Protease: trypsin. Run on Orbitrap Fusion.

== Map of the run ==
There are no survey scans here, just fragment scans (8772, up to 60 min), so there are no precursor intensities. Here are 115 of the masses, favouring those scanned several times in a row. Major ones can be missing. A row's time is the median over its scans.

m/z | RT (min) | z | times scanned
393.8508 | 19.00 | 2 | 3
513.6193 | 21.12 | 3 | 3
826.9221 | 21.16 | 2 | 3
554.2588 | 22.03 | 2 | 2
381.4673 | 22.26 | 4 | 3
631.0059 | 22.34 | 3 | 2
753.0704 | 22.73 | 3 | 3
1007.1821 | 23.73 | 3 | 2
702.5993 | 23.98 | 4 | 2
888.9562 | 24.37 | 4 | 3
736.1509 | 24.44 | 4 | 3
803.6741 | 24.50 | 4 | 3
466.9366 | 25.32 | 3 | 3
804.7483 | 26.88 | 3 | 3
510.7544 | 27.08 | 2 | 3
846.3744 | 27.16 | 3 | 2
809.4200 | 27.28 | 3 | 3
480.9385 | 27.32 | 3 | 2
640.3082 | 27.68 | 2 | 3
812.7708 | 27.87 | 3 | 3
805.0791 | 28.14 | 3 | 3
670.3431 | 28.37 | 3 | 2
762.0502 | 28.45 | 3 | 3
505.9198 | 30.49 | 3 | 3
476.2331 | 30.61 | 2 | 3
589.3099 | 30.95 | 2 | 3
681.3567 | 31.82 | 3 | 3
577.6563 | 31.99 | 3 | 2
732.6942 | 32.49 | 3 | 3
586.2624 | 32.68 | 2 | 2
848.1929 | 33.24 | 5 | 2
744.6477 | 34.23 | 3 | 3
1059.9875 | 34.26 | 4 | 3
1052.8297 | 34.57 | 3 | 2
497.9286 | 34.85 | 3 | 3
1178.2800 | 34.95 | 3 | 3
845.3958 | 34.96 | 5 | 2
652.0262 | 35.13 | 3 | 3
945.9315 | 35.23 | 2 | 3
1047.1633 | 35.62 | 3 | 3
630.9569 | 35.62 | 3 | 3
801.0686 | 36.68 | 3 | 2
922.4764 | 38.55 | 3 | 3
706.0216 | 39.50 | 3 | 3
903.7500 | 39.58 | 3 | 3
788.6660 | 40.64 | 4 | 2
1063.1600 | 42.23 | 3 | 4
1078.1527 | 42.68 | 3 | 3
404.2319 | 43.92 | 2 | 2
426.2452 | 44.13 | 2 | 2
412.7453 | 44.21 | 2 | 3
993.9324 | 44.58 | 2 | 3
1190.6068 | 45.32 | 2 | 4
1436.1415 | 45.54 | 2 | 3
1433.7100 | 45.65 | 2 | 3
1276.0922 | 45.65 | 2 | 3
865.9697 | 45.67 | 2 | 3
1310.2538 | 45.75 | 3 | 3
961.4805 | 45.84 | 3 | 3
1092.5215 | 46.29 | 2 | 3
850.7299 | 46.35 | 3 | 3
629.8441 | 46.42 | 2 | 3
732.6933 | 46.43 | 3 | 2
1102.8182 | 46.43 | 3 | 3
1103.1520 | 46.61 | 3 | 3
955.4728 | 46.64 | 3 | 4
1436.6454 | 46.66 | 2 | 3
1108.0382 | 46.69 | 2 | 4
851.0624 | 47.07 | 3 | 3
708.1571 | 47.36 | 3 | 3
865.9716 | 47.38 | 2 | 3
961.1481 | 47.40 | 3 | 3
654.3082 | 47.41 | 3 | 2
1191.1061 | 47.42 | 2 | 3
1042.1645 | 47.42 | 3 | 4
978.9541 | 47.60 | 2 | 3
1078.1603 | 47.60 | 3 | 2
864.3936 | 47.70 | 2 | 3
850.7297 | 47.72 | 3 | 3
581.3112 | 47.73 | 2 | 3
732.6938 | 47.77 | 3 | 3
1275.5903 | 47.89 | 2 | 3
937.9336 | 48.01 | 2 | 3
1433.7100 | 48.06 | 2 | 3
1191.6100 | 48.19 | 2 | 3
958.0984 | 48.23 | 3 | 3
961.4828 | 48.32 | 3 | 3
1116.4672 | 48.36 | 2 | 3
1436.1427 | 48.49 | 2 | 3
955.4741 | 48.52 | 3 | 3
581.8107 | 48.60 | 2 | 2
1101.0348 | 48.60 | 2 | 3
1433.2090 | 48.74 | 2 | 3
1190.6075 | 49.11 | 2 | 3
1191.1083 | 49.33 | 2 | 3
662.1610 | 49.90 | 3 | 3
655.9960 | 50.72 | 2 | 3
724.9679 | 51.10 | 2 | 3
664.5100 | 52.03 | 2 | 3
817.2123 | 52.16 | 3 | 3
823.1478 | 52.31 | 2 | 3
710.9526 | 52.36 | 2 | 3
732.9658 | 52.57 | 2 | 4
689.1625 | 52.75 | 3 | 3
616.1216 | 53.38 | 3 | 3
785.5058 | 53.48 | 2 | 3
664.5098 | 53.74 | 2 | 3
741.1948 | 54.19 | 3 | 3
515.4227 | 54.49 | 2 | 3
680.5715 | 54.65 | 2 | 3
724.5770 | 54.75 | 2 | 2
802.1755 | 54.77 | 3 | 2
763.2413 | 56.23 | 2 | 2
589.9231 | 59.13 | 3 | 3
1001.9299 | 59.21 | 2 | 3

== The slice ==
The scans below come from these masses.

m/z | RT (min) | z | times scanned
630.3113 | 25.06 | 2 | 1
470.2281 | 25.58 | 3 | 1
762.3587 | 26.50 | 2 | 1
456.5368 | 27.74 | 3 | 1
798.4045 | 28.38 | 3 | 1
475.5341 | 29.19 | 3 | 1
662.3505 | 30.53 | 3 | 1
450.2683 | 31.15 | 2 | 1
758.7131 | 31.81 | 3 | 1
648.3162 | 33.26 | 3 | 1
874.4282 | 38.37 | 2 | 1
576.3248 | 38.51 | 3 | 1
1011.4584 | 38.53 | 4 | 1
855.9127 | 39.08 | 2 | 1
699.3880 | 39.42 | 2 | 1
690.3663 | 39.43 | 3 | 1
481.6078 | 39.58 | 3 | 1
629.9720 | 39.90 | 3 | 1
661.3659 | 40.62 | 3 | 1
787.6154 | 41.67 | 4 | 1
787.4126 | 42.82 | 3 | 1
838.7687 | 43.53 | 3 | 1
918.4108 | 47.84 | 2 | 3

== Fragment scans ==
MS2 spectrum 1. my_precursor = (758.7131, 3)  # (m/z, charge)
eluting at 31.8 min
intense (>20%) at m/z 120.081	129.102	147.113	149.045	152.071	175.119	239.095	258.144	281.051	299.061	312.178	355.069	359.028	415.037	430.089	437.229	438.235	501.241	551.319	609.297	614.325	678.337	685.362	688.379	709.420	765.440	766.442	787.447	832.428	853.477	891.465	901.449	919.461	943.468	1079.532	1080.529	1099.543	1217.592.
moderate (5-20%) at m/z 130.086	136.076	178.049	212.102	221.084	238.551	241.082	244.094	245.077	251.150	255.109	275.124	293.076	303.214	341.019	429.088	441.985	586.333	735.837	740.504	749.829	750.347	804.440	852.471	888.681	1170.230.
Fragment annotation: 147.113 y1 +K, 438.235 y3 +YQ, 551.319 y4 +I, 688.379 y5 +H, 787.447 y6 +V, 678.337 y11++, 501.241 b4, 614.325 b5 +I, 685.362 b6 +A, 832.428 b7 +F, 919.461 b8 +S, 129.102 y1-H2O, 130.086 y1-NH3, 258.144 y2-NH3, 255.109 b2-NH3, 901.449 b8-H2O, 735.837 b13-NH3++, 586.333 a5, 804.440 a7, 891.465 a8, 120.081 Imm-F, 136.076 Imm-Y
Assignment: DRTQIAFSPNNNEVHIYQK
Match confidence: 99%

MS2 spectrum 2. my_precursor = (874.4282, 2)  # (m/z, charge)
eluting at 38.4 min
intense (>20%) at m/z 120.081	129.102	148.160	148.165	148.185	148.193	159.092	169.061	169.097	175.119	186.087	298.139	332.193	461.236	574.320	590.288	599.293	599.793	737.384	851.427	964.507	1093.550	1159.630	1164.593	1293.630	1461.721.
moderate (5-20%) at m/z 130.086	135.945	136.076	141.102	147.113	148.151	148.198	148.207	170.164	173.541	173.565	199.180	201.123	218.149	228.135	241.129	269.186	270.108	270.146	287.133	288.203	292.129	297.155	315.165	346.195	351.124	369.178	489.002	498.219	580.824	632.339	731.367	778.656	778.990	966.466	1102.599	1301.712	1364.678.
Fragment annotation: 147.113 y1 +K, 218.149 y2 +A, 332.193 y3 +N, 461.236 y4 +E, 574.320 y5 +L, 737.384 y6 +Y, 851.427 y7 +N, 964.507 y8 +L, 1093.550 y9 +E, 1164.593 y10 +A, 1293.630 y11 +E, 1364.678 y12 +A, 1461.721 y13 +P, 731.367 y13++, 186.087 b2 +GQ, 287.133 b3 +T, 129.102 y1-H2O, 130.086 y1-NH3, 201.123 y2-NH3, 315.165 y3-NH3, 169.061 b2-NH3, 270.108 b3-NH3, 270.146 internal TPA, 298.139 internal PAE, 369.178 internal PAEA, 498.219 internal PAEAE, 136.076 Imm-Y
Assignment: GQTPAEAELNYLENAK
Match confidence: 99%

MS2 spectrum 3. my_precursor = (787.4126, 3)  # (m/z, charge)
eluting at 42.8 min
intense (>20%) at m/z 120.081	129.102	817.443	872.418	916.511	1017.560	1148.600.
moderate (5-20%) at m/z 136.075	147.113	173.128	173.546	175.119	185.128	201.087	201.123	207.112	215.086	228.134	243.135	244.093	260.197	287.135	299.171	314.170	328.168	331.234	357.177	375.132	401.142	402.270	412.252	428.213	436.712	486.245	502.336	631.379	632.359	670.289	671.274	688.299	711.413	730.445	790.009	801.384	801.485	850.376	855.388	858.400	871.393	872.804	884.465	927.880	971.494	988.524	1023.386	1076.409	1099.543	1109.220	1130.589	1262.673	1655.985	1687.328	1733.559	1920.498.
Fragment annotation: 147.113 y1 +K, 260.197 y2 +L, 331.234 y3 +A, 402.270 y4 +A, 632.359 y6 +TE, 817.443 y8 +GQ, 916.511 y9 +V, 1017.560 y10 +T, 1148.600 y11 +M, 185.128 b2 +LA, 314.170 b3 +E, 688.299 b6 +MNE, 801.384 b7 +I, 872.418 b8 +A, 971.494 b9 +V, 1099.543 b10 +Q, 129.102 y1-H2O, 1130.589 y11-H2O, 670.289 b6-H2O, 671.274 b6-NH3, 855.388 b8-NH3, 173.128 internal TV-CO, 201.087 internal AE, 201.123 internal TV, 228.134 internal VQ, 243.135 internal EI, 244.093 internal NE, 287.135 internal GQT, 299.171 internal AVQ, 357.177 internal NEI, 375.132 internal EMN, 412.252 internal IAVQ, 428.213 internal NEIA
Assignment: LAEMNEIAVQLMTVGQTEAALK
Match confidence: 99%

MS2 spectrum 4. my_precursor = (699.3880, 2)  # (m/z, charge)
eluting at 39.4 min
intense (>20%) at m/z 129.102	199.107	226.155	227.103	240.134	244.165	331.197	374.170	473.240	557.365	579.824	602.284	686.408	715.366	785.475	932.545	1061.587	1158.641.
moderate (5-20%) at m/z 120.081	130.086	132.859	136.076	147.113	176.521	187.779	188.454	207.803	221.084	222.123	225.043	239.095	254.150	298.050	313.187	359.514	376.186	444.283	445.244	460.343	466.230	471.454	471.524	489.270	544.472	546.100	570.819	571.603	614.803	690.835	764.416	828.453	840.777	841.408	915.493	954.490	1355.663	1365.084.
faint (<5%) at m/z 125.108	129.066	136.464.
Fragment annotation: 147.113 y1 +K, 244.165 y2 +P, 331.197 y3 +S, 444.283 y4 +I, 557.365 y5 +I, 686.408 y6 +E, 785.475 y7 +V, 932.545 y8 +F, 1061.587 y9 +E, 1158.641 y10 +P, 579.824 y10++, 240.134 b2 +[-17.0265]-QK, 466.230 b4 +PE, 841.408 b7 +FVE, 954.490 b8 +I, 129.102 y1-H2O, 130.086 y1-NH3, 226.155 y2-H2O, 313.187 y3-H2O, 570.819 y10-H2O++, 222.123 b2-H2O, 199.107 internal PE-CO, 227.103 internal PE, 374.170 internal PEF, 376.186 internal EFV, 473.240 internal PEFV, 489.270 internal FVEI, 602.284 internal PEFVE, 715.366 internal PEFVEI, 120.081 Imm-F
Assignment: [-17.0265]-QKPEFVEIISPK
Match confidence: 99%

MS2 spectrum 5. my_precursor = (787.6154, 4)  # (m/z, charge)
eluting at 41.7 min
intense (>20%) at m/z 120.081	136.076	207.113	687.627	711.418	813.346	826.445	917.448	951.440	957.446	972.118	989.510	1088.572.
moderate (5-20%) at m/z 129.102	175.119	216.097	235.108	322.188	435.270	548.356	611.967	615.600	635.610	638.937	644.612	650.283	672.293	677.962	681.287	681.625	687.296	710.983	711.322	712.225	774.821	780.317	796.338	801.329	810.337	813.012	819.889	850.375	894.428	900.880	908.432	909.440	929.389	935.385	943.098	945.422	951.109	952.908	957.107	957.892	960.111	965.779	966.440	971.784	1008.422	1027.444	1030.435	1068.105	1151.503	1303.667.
Fragment annotation: -
Assignment: unknown

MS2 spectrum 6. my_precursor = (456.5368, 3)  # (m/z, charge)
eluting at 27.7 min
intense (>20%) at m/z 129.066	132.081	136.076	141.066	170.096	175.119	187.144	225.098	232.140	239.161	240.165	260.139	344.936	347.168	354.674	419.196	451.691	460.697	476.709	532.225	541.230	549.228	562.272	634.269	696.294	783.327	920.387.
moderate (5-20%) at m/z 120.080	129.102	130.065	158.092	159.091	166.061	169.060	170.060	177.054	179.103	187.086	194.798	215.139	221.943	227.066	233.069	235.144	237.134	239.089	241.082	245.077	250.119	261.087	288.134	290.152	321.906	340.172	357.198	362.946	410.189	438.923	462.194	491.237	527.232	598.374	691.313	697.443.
Fragment annotation: 175.119 y1 +R, 232.140 y2 +G, 347.168 y3 +D, 462.194 y4 +D, 549.228 y5 +S, 696.294 y6 +F, 783.327 y7 +S, 920.387 y8 +H, 460.697 y8++, 410.189 b7++, 451.691 y8-H2O++, 169.060 b2-NH3, 158.092 a2, 120.080 Imm-F, 136.076 Imm-Y
Assignment: ANYVHSFSDDGR
Match confidence: 99%

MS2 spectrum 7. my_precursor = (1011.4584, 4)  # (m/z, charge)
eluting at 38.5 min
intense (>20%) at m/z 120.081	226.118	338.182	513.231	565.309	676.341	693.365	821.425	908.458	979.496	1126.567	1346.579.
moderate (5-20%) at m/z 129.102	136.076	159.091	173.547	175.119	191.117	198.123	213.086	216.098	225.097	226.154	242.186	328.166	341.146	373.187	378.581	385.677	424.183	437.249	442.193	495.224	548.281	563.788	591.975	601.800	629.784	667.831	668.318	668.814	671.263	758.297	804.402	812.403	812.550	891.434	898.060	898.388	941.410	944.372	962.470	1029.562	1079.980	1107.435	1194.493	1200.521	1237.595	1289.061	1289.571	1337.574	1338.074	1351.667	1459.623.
Fragment annotation: 175.119 y1 +R, 338.182 y2 +Y, 437.249 y3 +V, 565.309 y4 +Q, 693.365 y5 +Q, 821.425 y6 +Q, 908.458 y7 +S, 979.496 y8 +A, 1126.567 y9 +F, 563.788 y9++, 1351.667 y11 +PQ, 676.341 y11++, 442.193 b4, 513.231 b5 +A, 668.318 b12++, 1079.980 b18++, 1289.061 b22++, 1346.579 b23++ +D, 898.060 b23+++, 548.281 y4-NH3, 804.402 y6-NH3, 891.434 y7-NH3, 962.470 y8-NH3, 1237.595 y10-NH3, 667.831 y11-NH3++, 424.183 b4-H2O, 213.086 b4-NH3++, 495.224 b5-H2O, 601.800 b11-H2O++, 1337.574 b23-H2O++, 1338.074 b23-NH3++, 198.123 internal PQ-CO, 216.098 internal SQ, 225.097 internal SH, 226.118 internal PQ, 226.154 internal PK, 341.146 internal DPQ, 373.187 internal PQF, 120.081 Imm-F, 136.076 Imm-Y, 159.091 Imm-W, 668.814 b12++ isotope, 898.388 b23+++ isotope, 1289.571 b22++ isotope
Assignment: [-17.0265]-QSKDAPKSFTFDYSYWSHTSTEDPQFASQQQVYR
Match confidence: 90%

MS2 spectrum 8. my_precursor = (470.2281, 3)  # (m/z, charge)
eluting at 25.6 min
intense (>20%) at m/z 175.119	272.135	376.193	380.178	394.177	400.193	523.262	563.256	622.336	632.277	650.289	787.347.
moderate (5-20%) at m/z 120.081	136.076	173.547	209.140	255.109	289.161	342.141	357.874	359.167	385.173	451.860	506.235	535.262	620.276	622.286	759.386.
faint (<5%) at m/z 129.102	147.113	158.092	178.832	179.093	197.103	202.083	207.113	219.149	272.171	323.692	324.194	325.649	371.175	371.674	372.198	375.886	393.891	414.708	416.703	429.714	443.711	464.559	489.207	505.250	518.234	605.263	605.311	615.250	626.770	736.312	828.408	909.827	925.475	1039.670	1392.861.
Fragment annotation: 175.119 y1 +R, 289.161 y2 +N, 376.193 y3 +S, 523.262 y4 +F, 622.336 y5 +V, 759.386 y6 +H, 505.250 y8++ +YS, 272.135 b2 +RD, 400.193 b3 +Q, 563.256 b4 +Y, 650.289 b5 +S, 325.649 b5++, 787.347 b6 +H, 394.177 b6++, 443.711 b7++ +V, 158.092 y1-NH3, 359.167 y3-NH3, 506.235 y4-NH3, 828.408 y7-H2O, 414.708 y7-H2O++, 255.109 b2-NH3, 632.277 b5-H2O, 385.173 b6-H2O++, 372.198 a3, 535.262 a4, 202.083 internal SN, 120.081 Imm-F, 136.076 Imm-Y
Assignment: RDQYSHVFSNR
Match confidence: 99%

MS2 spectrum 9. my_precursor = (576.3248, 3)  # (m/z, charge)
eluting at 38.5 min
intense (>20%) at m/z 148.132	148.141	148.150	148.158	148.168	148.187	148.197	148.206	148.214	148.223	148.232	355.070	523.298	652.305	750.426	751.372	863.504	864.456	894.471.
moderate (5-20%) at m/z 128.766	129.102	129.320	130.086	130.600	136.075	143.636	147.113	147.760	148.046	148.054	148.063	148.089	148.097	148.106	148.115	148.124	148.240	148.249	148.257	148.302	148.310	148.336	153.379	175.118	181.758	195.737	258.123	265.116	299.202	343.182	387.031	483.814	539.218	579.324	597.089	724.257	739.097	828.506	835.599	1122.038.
Fragment annotation: 175.118 y1 +R, 523.298 y5, 750.426 y7 +NL, 863.504 y8 +L, 539.218 b5, 652.305 b6 +L, 751.372 b7 +V, 864.456 b8 +I
Assignment: SHDAQLVILNLPGPPR
Match confidence: 90%

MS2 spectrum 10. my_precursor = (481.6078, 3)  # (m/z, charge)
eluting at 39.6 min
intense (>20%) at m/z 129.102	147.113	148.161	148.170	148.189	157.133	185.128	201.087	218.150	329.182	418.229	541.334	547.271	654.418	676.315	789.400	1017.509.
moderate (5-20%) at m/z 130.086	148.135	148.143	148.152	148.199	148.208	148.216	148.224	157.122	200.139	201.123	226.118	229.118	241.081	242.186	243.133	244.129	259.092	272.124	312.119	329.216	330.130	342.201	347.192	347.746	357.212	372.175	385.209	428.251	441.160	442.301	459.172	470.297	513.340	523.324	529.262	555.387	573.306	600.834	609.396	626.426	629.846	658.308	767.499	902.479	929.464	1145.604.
Fragment annotation: 147.113 y1 +K, 218.150 y2 +A, 347.192 y3 +E, 418.229 y4 +A, 547.271 y5 +E, 676.315 y6 +E, 789.400 y7 +L, 902.479 y8 +L, 1017.509 y9 +D, 1145.604 y10 +K, 573.306 y10++, 629.846 y11++ +I, 185.128 b2 +IA, 541.334 b5 +IKD, 654.418 b6 +L, 767.499 b7 +L, 129.102 y1-H2O, 130.086 y1-NH3, 200.139 y2-H2O, 201.123 y2-NH3, 329.182 y3-H2O, 529.262 y5-H2O, 658.308 y6-H2O, 523.324 b5-H2O, 157.133 a2, 513.340 a5, 626.426 a6, 201.087 internal EA, 229.118 internal DL, 241.081 internal EE-H2O, 242.186 internal IK, 243.133 internal LE, 244.129 internal KD, 259.092 internal EE, 272.124 internal AEA, 312.119 internal EEA-H2O, 330.130 internal EEA, 342.201 internal DLL, 357.212 internal IKD, 372.175 internal LEE, 428.251 internal AIKD, 459.172 internal EEAE, 470.297 internal IKDL
Assignment: IAIKDLLEEAEAK
Match confidence: 99%

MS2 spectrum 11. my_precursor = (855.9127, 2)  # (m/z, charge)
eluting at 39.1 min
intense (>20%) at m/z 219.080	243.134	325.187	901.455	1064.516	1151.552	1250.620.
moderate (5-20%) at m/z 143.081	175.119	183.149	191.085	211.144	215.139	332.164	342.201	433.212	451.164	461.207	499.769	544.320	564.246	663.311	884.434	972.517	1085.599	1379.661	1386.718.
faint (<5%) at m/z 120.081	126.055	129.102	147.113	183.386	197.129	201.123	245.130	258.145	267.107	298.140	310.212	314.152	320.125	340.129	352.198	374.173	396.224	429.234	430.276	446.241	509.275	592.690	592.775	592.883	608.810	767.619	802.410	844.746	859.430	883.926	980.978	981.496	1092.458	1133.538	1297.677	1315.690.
Fragment annotation: 175.119 y1 +R, 430.276 y4 +GVV, 544.320 y5 +N, 901.455 y8 +PME, 1064.516 y9 +Y, 1151.552 y10 +S, 1250.620 y11 +V, 1379.661 y12 +E, 219.080 b2 +SM, 332.164 b3 +L, 461.207 b4 +E, 884.434 y8-NH3, 1133.538 y10-H2O, 314.152 b3-H2O, 191.085 a2, 433.212 a4, 215.139 internal LE-CO, 243.134 internal LE, 245.130 internal ML, 342.201 internal LEV, 374.173 internal MLE, 429.234 internal LEVS
Assignment: SMLEVSYPMENGVVR
Match confidence: 99%

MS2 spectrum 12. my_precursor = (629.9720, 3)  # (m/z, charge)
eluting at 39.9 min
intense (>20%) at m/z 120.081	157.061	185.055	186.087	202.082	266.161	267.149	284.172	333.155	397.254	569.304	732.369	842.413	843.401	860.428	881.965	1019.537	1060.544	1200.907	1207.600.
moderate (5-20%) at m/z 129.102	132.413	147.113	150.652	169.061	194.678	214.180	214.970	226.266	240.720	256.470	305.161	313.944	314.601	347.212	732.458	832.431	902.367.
Fragment annotation: 147.113 y1 +K, 284.172 y2 +H, 397.254 y3 +I, 569.304 y5 +GD, 732.369 y6 +Y, 860.428 y7 +Q, 1060.544 y9 +SI, 1207.600 y10 +F, 202.082 b2 +SN, 129.102 y1-H2O, 266.161 y2-H2O, 267.149 y2-NH3, 842.413 y7-H2O, 843.401 y7-NH3, 185.055 b2-NH3, 186.087 internal GQ, 333.155 internal FGQ, 120.081 Imm-F
Assignment: SNFGQFFSIQYGDIHK
Match confidence: 99%

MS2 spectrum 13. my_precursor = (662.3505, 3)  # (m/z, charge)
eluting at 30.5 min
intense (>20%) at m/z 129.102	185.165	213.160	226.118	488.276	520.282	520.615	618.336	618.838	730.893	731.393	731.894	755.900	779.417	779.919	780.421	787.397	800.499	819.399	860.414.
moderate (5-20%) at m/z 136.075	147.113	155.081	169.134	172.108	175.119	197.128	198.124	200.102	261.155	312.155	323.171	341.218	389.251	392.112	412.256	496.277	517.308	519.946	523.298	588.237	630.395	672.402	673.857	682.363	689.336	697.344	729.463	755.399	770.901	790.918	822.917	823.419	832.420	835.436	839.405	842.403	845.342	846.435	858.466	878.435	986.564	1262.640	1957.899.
Fragment annotation: 147.113 y1 +K, 389.251 y3 +NK, 517.308 y4 +Q, 630.395 y5 +I, 729.463 y6 +V, 800.499 y7 +A, 986.564 y9 +GE, 1262.640 y11 +EM[+15.9949], 689.336 y12++ +D, 787.397 y14++ +PV, 822.917 y15++ +A, 213.160 b2 +LV, 341.218 b3 +Q, 412.256 b4 +A, 129.102 y1-H2O, 755.399 y14-CH4SO++, 790.918 y15-CH4SO++, 878.435 y16-NH3++, 185.165 a2, 312.155 internal PVD, 392.112 internal DEM[+15.9949], 588.237 internal PVDEM[+15.9949], 755.900 y14-CH4SO++ isotope, 823.419 y15++ isotope
Assignment: LVQAPVDEM[+15.9949]GEAVIQNKK
Match confidence: 99%

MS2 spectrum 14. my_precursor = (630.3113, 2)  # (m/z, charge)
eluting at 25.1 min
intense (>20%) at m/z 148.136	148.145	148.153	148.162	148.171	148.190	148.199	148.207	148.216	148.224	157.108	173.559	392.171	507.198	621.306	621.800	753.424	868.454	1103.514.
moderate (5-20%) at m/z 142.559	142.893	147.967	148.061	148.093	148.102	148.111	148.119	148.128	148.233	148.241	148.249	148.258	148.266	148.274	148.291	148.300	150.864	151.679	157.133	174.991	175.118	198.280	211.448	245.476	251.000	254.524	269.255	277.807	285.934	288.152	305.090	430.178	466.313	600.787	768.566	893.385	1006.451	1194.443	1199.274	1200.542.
Fragment annotation: 175.118 y1 +R, 392.171 y3 +C[+57.0215]G, 507.198 y4 +D, 893.385 y8, 1103.514 y10 +PL, 466.313 b4, 753.424 b7 +ATD, 868.454 b8 +D, 157.108 y1-H2O, 621.306 precursor-H2O++, 621.800 precursor-NH3++
Assignment: RPLVATDDC[+57.0215]GR
Match confidence: 99%

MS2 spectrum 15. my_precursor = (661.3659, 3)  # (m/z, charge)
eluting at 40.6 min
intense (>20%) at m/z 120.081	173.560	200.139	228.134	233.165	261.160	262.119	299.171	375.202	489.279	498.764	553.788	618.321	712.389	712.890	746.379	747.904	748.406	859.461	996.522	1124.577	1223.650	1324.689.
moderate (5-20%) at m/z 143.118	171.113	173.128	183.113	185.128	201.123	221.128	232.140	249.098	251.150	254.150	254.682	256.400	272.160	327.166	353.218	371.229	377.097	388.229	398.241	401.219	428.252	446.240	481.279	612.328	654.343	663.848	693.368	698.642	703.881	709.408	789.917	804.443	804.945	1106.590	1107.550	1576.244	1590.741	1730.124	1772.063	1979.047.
Fragment annotation: 232.140 y2 +GR, 388.229 y4 +GV, 489.279 y5 +T, 618.321 y6 +E, 746.379 y7 +Q, 859.461 y8 +L, 996.522 y9 +H, 498.764 y9++, 1124.577 y10 +Q, 1223.650 y11 +V, 612.328 y11++, 1324.689 y12 +T, 712.389 y13++ +V, 747.904 y14++ +A, 804.443 y15++ +L, 261.160 b2 +LF, 375.202 b3 +N, 1107.550 y10-NH3, 553.788 y10-H2O++, 654.343 y12-NH3++, 1106.590 b10-NH3, 233.165 a2, 143.118 internal AV-CO, 171.113 internal AV, 173.128 internal VT-CO, 183.113 internal VT-H2O, 185.128 internal LA, 200.139 internal NL-CO, 201.123 internal VT, 228.134 internal NL, 251.150 internal HL, 254.150 internal AVT-H2O, 262.119 internal FN, 272.160 internal AVT, 299.171 internal NLA, 371.229 internal AVTV, 398.241 internal NLAV, 428.252 internal VTVQ, 446.240 internal FNLA, 120.081 Imm-F, 712.890 y13++ isotope, 748.406 y14++ isotope, 804.945 y15++ isotope
Assignment: LFNLAVTVQHLQETGVGR
Match confidence: 99%

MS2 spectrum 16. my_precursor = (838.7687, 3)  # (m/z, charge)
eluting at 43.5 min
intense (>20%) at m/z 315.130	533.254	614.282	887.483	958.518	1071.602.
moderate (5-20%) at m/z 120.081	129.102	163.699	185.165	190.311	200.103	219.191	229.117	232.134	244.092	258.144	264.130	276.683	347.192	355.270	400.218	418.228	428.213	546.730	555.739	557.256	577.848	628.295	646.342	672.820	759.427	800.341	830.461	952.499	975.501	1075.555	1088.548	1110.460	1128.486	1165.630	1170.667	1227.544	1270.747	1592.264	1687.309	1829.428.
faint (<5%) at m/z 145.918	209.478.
Fragment annotation: 347.192 y3 +AEK, 418.228 y4 +A, 533.254 y5 +D, 646.342 y6 +L, 759.427 y7 +L, 830.461 y8 +A, 887.483 y9 +G, 958.518 y10 +A, 1071.602 y11 +I, 1170.667 y12 +V, 200.103 b2 +AQ, 315.130 b3 +D, 428.213 b4 +I, 557.256 b5 +E, 628.295 b6 +A, 800.341 b8 +GD, 129.102 y1-H2O, 258.144 y2-H2O, 400.218 y4-H2O, 1128.486 b12-H2O, 1227.544 b13-H2O, 229.117 internal DI, 244.092 internal QD
Assignment: AQDIEAGDGTTSVVVIAGALLDAAEK
Match confidence: 99%

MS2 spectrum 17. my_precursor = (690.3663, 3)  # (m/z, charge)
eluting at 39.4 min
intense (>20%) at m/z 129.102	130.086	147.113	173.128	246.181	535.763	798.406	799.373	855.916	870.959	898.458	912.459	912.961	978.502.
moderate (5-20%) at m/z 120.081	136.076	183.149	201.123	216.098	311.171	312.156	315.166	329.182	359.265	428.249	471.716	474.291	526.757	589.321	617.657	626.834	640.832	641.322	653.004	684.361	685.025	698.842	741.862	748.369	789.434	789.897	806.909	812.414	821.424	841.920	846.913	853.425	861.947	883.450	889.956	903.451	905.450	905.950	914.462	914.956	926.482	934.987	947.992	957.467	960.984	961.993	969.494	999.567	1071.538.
Fragment annotation: 147.113 y1 +K, 246.181 y2 +V, 359.265 y3 +I, 474.291 y4 +D, 589.321 y5 +D, 789.434 y7 +SI, 999.567 y9 +PL, 821.424 y14++, 870.959 y15++ +V, 934.987 y16++ +Q, 978.502 y17++ +S, 201.123 b2 +LS, 329.182 b3 +Q, 428.249 b4 +V, 535.763 b9++, 640.832 b11++ +PL, 798.406 b14++ +SID, 855.916 b15++ +D, 912.459 b16++ +I, 961.993 b17++ +V, 129.102 y1-H2O, 130.086 y1-NH3, 812.414 y14-H2O++, 861.947 y15-H2O++, 926.482 y16-NH3++, 969.494 y17-H2O++, 311.171 b3-H2O, 312.156 b3-NH3, 526.757 b9-H2O++, 789.897 b14-NH3++, 846.913 b15-H2O++, 903.451 b16-H2O++, 173.128 a2, 216.098 internal SQ, 315.166 internal SQV, 136.076 Imm-Y, 912.961 b16++ isotope
Assignment: LSQVYIAEKPLSIDDIVK, carrying a calcium ion in place of two protons (+37.947 Da) at an undetermined site
Match confidence: 90%

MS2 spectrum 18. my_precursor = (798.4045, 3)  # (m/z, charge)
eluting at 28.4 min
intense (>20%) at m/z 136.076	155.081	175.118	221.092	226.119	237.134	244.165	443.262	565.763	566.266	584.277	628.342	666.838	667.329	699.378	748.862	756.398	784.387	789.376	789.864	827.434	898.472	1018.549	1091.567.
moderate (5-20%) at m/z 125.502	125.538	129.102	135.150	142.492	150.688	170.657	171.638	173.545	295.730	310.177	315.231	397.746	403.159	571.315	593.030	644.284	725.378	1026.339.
Fragment annotation: 244.165 y2 +PK, 443.262 y4 +QA, 571.315 y6 +GA, 628.342 y7 +G, 699.378 y8 +A, 756.398 y9 +G, 827.434 y10 +A, 898.472 y11 +A, 155.081 b2 +GP, 226.119 b3 +A, 1018.549 b10, 666.838 b14++, 129.102 y1-H2O, 725.378 b8-NH3, 221.092 internal YG, 136.076 Imm-Y
Assignment: GPAPHKPGLYGAEGYAAGAGGAQAPK
Match confidence: 90%

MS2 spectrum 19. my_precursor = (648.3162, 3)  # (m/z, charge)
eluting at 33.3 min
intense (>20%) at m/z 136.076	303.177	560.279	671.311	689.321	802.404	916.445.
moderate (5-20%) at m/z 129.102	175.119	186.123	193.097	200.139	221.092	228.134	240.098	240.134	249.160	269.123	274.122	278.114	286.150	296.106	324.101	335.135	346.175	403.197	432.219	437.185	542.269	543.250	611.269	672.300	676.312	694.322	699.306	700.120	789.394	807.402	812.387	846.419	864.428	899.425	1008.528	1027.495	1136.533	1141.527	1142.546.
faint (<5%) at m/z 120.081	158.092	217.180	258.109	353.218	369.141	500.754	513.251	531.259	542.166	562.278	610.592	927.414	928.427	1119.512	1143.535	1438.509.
Fragment annotation: 175.119 y1 +R, 303.177 y2 +Q, 432.219 y3 +E, 560.279 y4 +Q, 689.321 y5 +E, 802.404 y6 +I, 916.445 y7 +N, 1136.533 y9 +GY, 531.259 b4, 694.322 b5 +Y, 807.402 b6 +I, 864.428 b7 +G, 1027.495 b8 +Y, 1141.527 b9 +N, 158.092 y1-NH3, 286.150 y2-NH3, 542.269 y4-H2O, 543.250 y4-NH3, 671.311 y5-H2O, 672.300 y5-NH3, 899.425 y7-NH3, 1119.512 y9-NH3, 240.134 b2-H2O, 353.218 b3-H2O, 513.251 b4-H2O, 676.312 b5-H2O, 789.394 b6-H2O, 846.419 b7-H2O, 193.097 internal GY-CO, 200.139 internal NI-CO, 221.092 internal GY, 228.134 internal NI, 240.098 internal EQ-H2O, 258.109 internal EQ, 274.122 internal LC[+57.0215], 278.114 internal YN, 296.106 internal C[+57.0215]Y-CO, 324.101 internal C[+57.0215]Y, 335.135 internal GYN, 437.185 internal LC[+57.0215]Y, 136.076 Imm-Y
Assignment: EKLC[+57.0215]YIGYNIEQEQR
Match confidence: 99%

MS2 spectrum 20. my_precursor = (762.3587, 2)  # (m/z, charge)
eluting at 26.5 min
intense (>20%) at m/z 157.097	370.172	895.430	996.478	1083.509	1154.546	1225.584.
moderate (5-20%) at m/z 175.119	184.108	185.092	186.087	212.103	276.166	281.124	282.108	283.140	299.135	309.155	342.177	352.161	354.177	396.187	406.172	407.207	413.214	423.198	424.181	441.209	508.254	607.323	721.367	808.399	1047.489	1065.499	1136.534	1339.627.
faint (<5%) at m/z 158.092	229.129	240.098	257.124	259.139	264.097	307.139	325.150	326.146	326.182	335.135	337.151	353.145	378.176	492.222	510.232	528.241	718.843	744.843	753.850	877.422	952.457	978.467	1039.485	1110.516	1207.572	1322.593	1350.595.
Fragment annotation: 175.119 y1 +R, 276.166 y2 +T, 407.207 y3 +M, 508.254 y4 +T, 607.323 y5 +V, 721.367 y6 +N, 808.399 y7 +S, 895.430 y8 +S, 996.478 y9 +T, 1083.509 y10 +S, 1154.546 y11 +A, 1225.584 y12 +A, 1339.627 y13 +N, 718.843 y14++ +P, 185.092 b2 +SP, 299.135 b3 +N, 370.172 b4 +A, 441.209 b5 +A, 528.241 b6 +S, 158.092 y1-NH3, 259.139 y2-NH3, 396.187 y7-NH3++, 877.422 y8-H2O, 978.467 y9-H2O, 1065.499 y10-H2O, 1136.534 y11-H2O, 1207.572 y12-H2O, 1322.593 y13-NH3, 281.124 b3-H2O, 282.108 b3-NH3, 352.161 b4-H2O, 353.145 b4-NH3, 423.198 b5-H2O, 424.181 b5-NH3, 510.232 b6-H2O, 157.097 a2, 342.177 a4, 413.214 a5, 753.850 precursor-NH3++, 184.108 internal PN-CO, 186.087 internal NA, 212.103 internal PN, 257.124 internal NAA, 283.140 internal PNA, 354.177 internal PNAA
Assignment: SPNAASTSSNVTMTR
Match confidence: 99%

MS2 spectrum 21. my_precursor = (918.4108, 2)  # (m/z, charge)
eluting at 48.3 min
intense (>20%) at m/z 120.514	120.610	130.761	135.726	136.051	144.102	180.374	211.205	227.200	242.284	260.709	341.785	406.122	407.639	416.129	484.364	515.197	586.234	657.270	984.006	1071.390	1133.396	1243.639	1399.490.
Fragment annotation: -
Assignment: not identified

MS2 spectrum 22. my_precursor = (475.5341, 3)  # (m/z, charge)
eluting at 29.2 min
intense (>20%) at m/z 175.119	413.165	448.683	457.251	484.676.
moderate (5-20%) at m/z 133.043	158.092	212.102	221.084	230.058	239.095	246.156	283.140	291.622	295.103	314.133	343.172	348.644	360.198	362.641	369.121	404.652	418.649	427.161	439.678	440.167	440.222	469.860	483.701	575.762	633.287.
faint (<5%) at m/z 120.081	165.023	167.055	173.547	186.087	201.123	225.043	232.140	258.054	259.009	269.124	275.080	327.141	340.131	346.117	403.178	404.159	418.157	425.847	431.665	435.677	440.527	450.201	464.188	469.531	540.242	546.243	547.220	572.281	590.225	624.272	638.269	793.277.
Fragment annotation: 175.119 y1 +R, 246.156 y2 +A, 360.198 y3 +N, 457.251 y4 +P, 427.161 y7++ +NE[+37.9469]D, 483.701 y8++ +I, 540.242 y9++ +I, 575.762 y10++ +A, 275.080 b2 +C[+57.0215]N, 346.117 b3 +A, 572.281 b5 +II, 158.092 y1-NH3, 343.172 y3-NH3, 440.222 y4-NH3, 418.157 y7-H2O++, 418.649 y7-NH3++, 624.272 y11-NH3++, 258.054 b2-NH3, 133.043 a1, 469.531 precursor-H2O+++, 469.860 precursor-NH3+++, 186.087 internal NA, 212.102 internal PN, 283.140 internal PNA
Assignment: C[+57.0215]NAIINEDPNAR plus a calcium ion in place of two protons (+37.947 Da), site not determined
Match confidence: 90%

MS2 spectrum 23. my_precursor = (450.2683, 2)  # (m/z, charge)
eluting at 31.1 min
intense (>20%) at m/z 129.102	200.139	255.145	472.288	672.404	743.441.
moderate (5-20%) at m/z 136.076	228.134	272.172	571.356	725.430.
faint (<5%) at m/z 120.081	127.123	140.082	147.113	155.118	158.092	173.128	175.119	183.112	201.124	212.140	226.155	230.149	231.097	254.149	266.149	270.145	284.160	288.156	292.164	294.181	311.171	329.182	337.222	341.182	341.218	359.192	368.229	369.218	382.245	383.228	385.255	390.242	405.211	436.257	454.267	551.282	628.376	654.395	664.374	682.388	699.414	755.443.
Fragment annotation: 175.119 y1 +R, 272.172 y2 +P, 472.288 y4 +LS, 672.404 y6 +SL, 228.134 b2 +NI, 158.092 y1-NH3, 255.145 y2-NH3, 654.395 y6-H2O, 200.139 a2, 173.128 internal IS-CO, 183.112 internal IS-H2O, 201.124 internal IS
Assignment: NISLLSPR
Match confidence: 45%

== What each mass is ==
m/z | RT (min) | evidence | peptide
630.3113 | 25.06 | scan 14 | RPLVATDDC[+57.0215]GR
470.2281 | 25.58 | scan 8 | RDQYSHVFSNR
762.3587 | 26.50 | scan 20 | SPNAASTSSNVTMTR
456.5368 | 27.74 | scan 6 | ANYVHSFSDDGR
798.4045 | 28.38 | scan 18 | GPAPHKPGLYGAEGYAAGAGGAQAPK
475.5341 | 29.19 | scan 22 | C[+57.0215]NAIINEDPNAR and a calcium ion in place of two protons (+37.947 Da), position not fixed by the fragments
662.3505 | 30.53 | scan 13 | LVQAPVDEM[+15.9949]GEAVIQNKK
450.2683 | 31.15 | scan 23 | NISLLSPR (only a guess)
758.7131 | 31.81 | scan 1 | DRTQIAFSPNNNEVHIYQK
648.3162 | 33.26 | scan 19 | EKLC[+57.0215]YIGYNIEQEQR
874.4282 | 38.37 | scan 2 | GQTPAEAELNYLENAK
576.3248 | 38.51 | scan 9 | SHDAQLVILNLPGPPR
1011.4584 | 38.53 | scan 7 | [-17.0265]-QSKDAPKSFTFDYSYWSHTSTEDPQFASQQQVYR
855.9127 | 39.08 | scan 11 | SMLEVSYPMENGVVR
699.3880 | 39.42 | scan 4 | [-17.0265]-QKPEFVEIISPK
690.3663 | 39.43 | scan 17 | LSQVYIAEKPLSIDDIVK + a calcium ion in place of two protons (+37.947 Da) (site open)
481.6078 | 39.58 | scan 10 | IAIKDLLEEAEAK
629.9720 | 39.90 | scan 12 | SNFGQFFSIQYGDIHK
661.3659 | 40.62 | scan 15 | LFNLAVTVQHLQETGVGR
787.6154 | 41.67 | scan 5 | no label
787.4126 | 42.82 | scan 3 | LAEMNEIAVQLMTVGQTEAALK
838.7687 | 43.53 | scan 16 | AQDIEAGDGTTSVVVIAGALLDAAEK
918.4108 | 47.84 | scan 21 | no label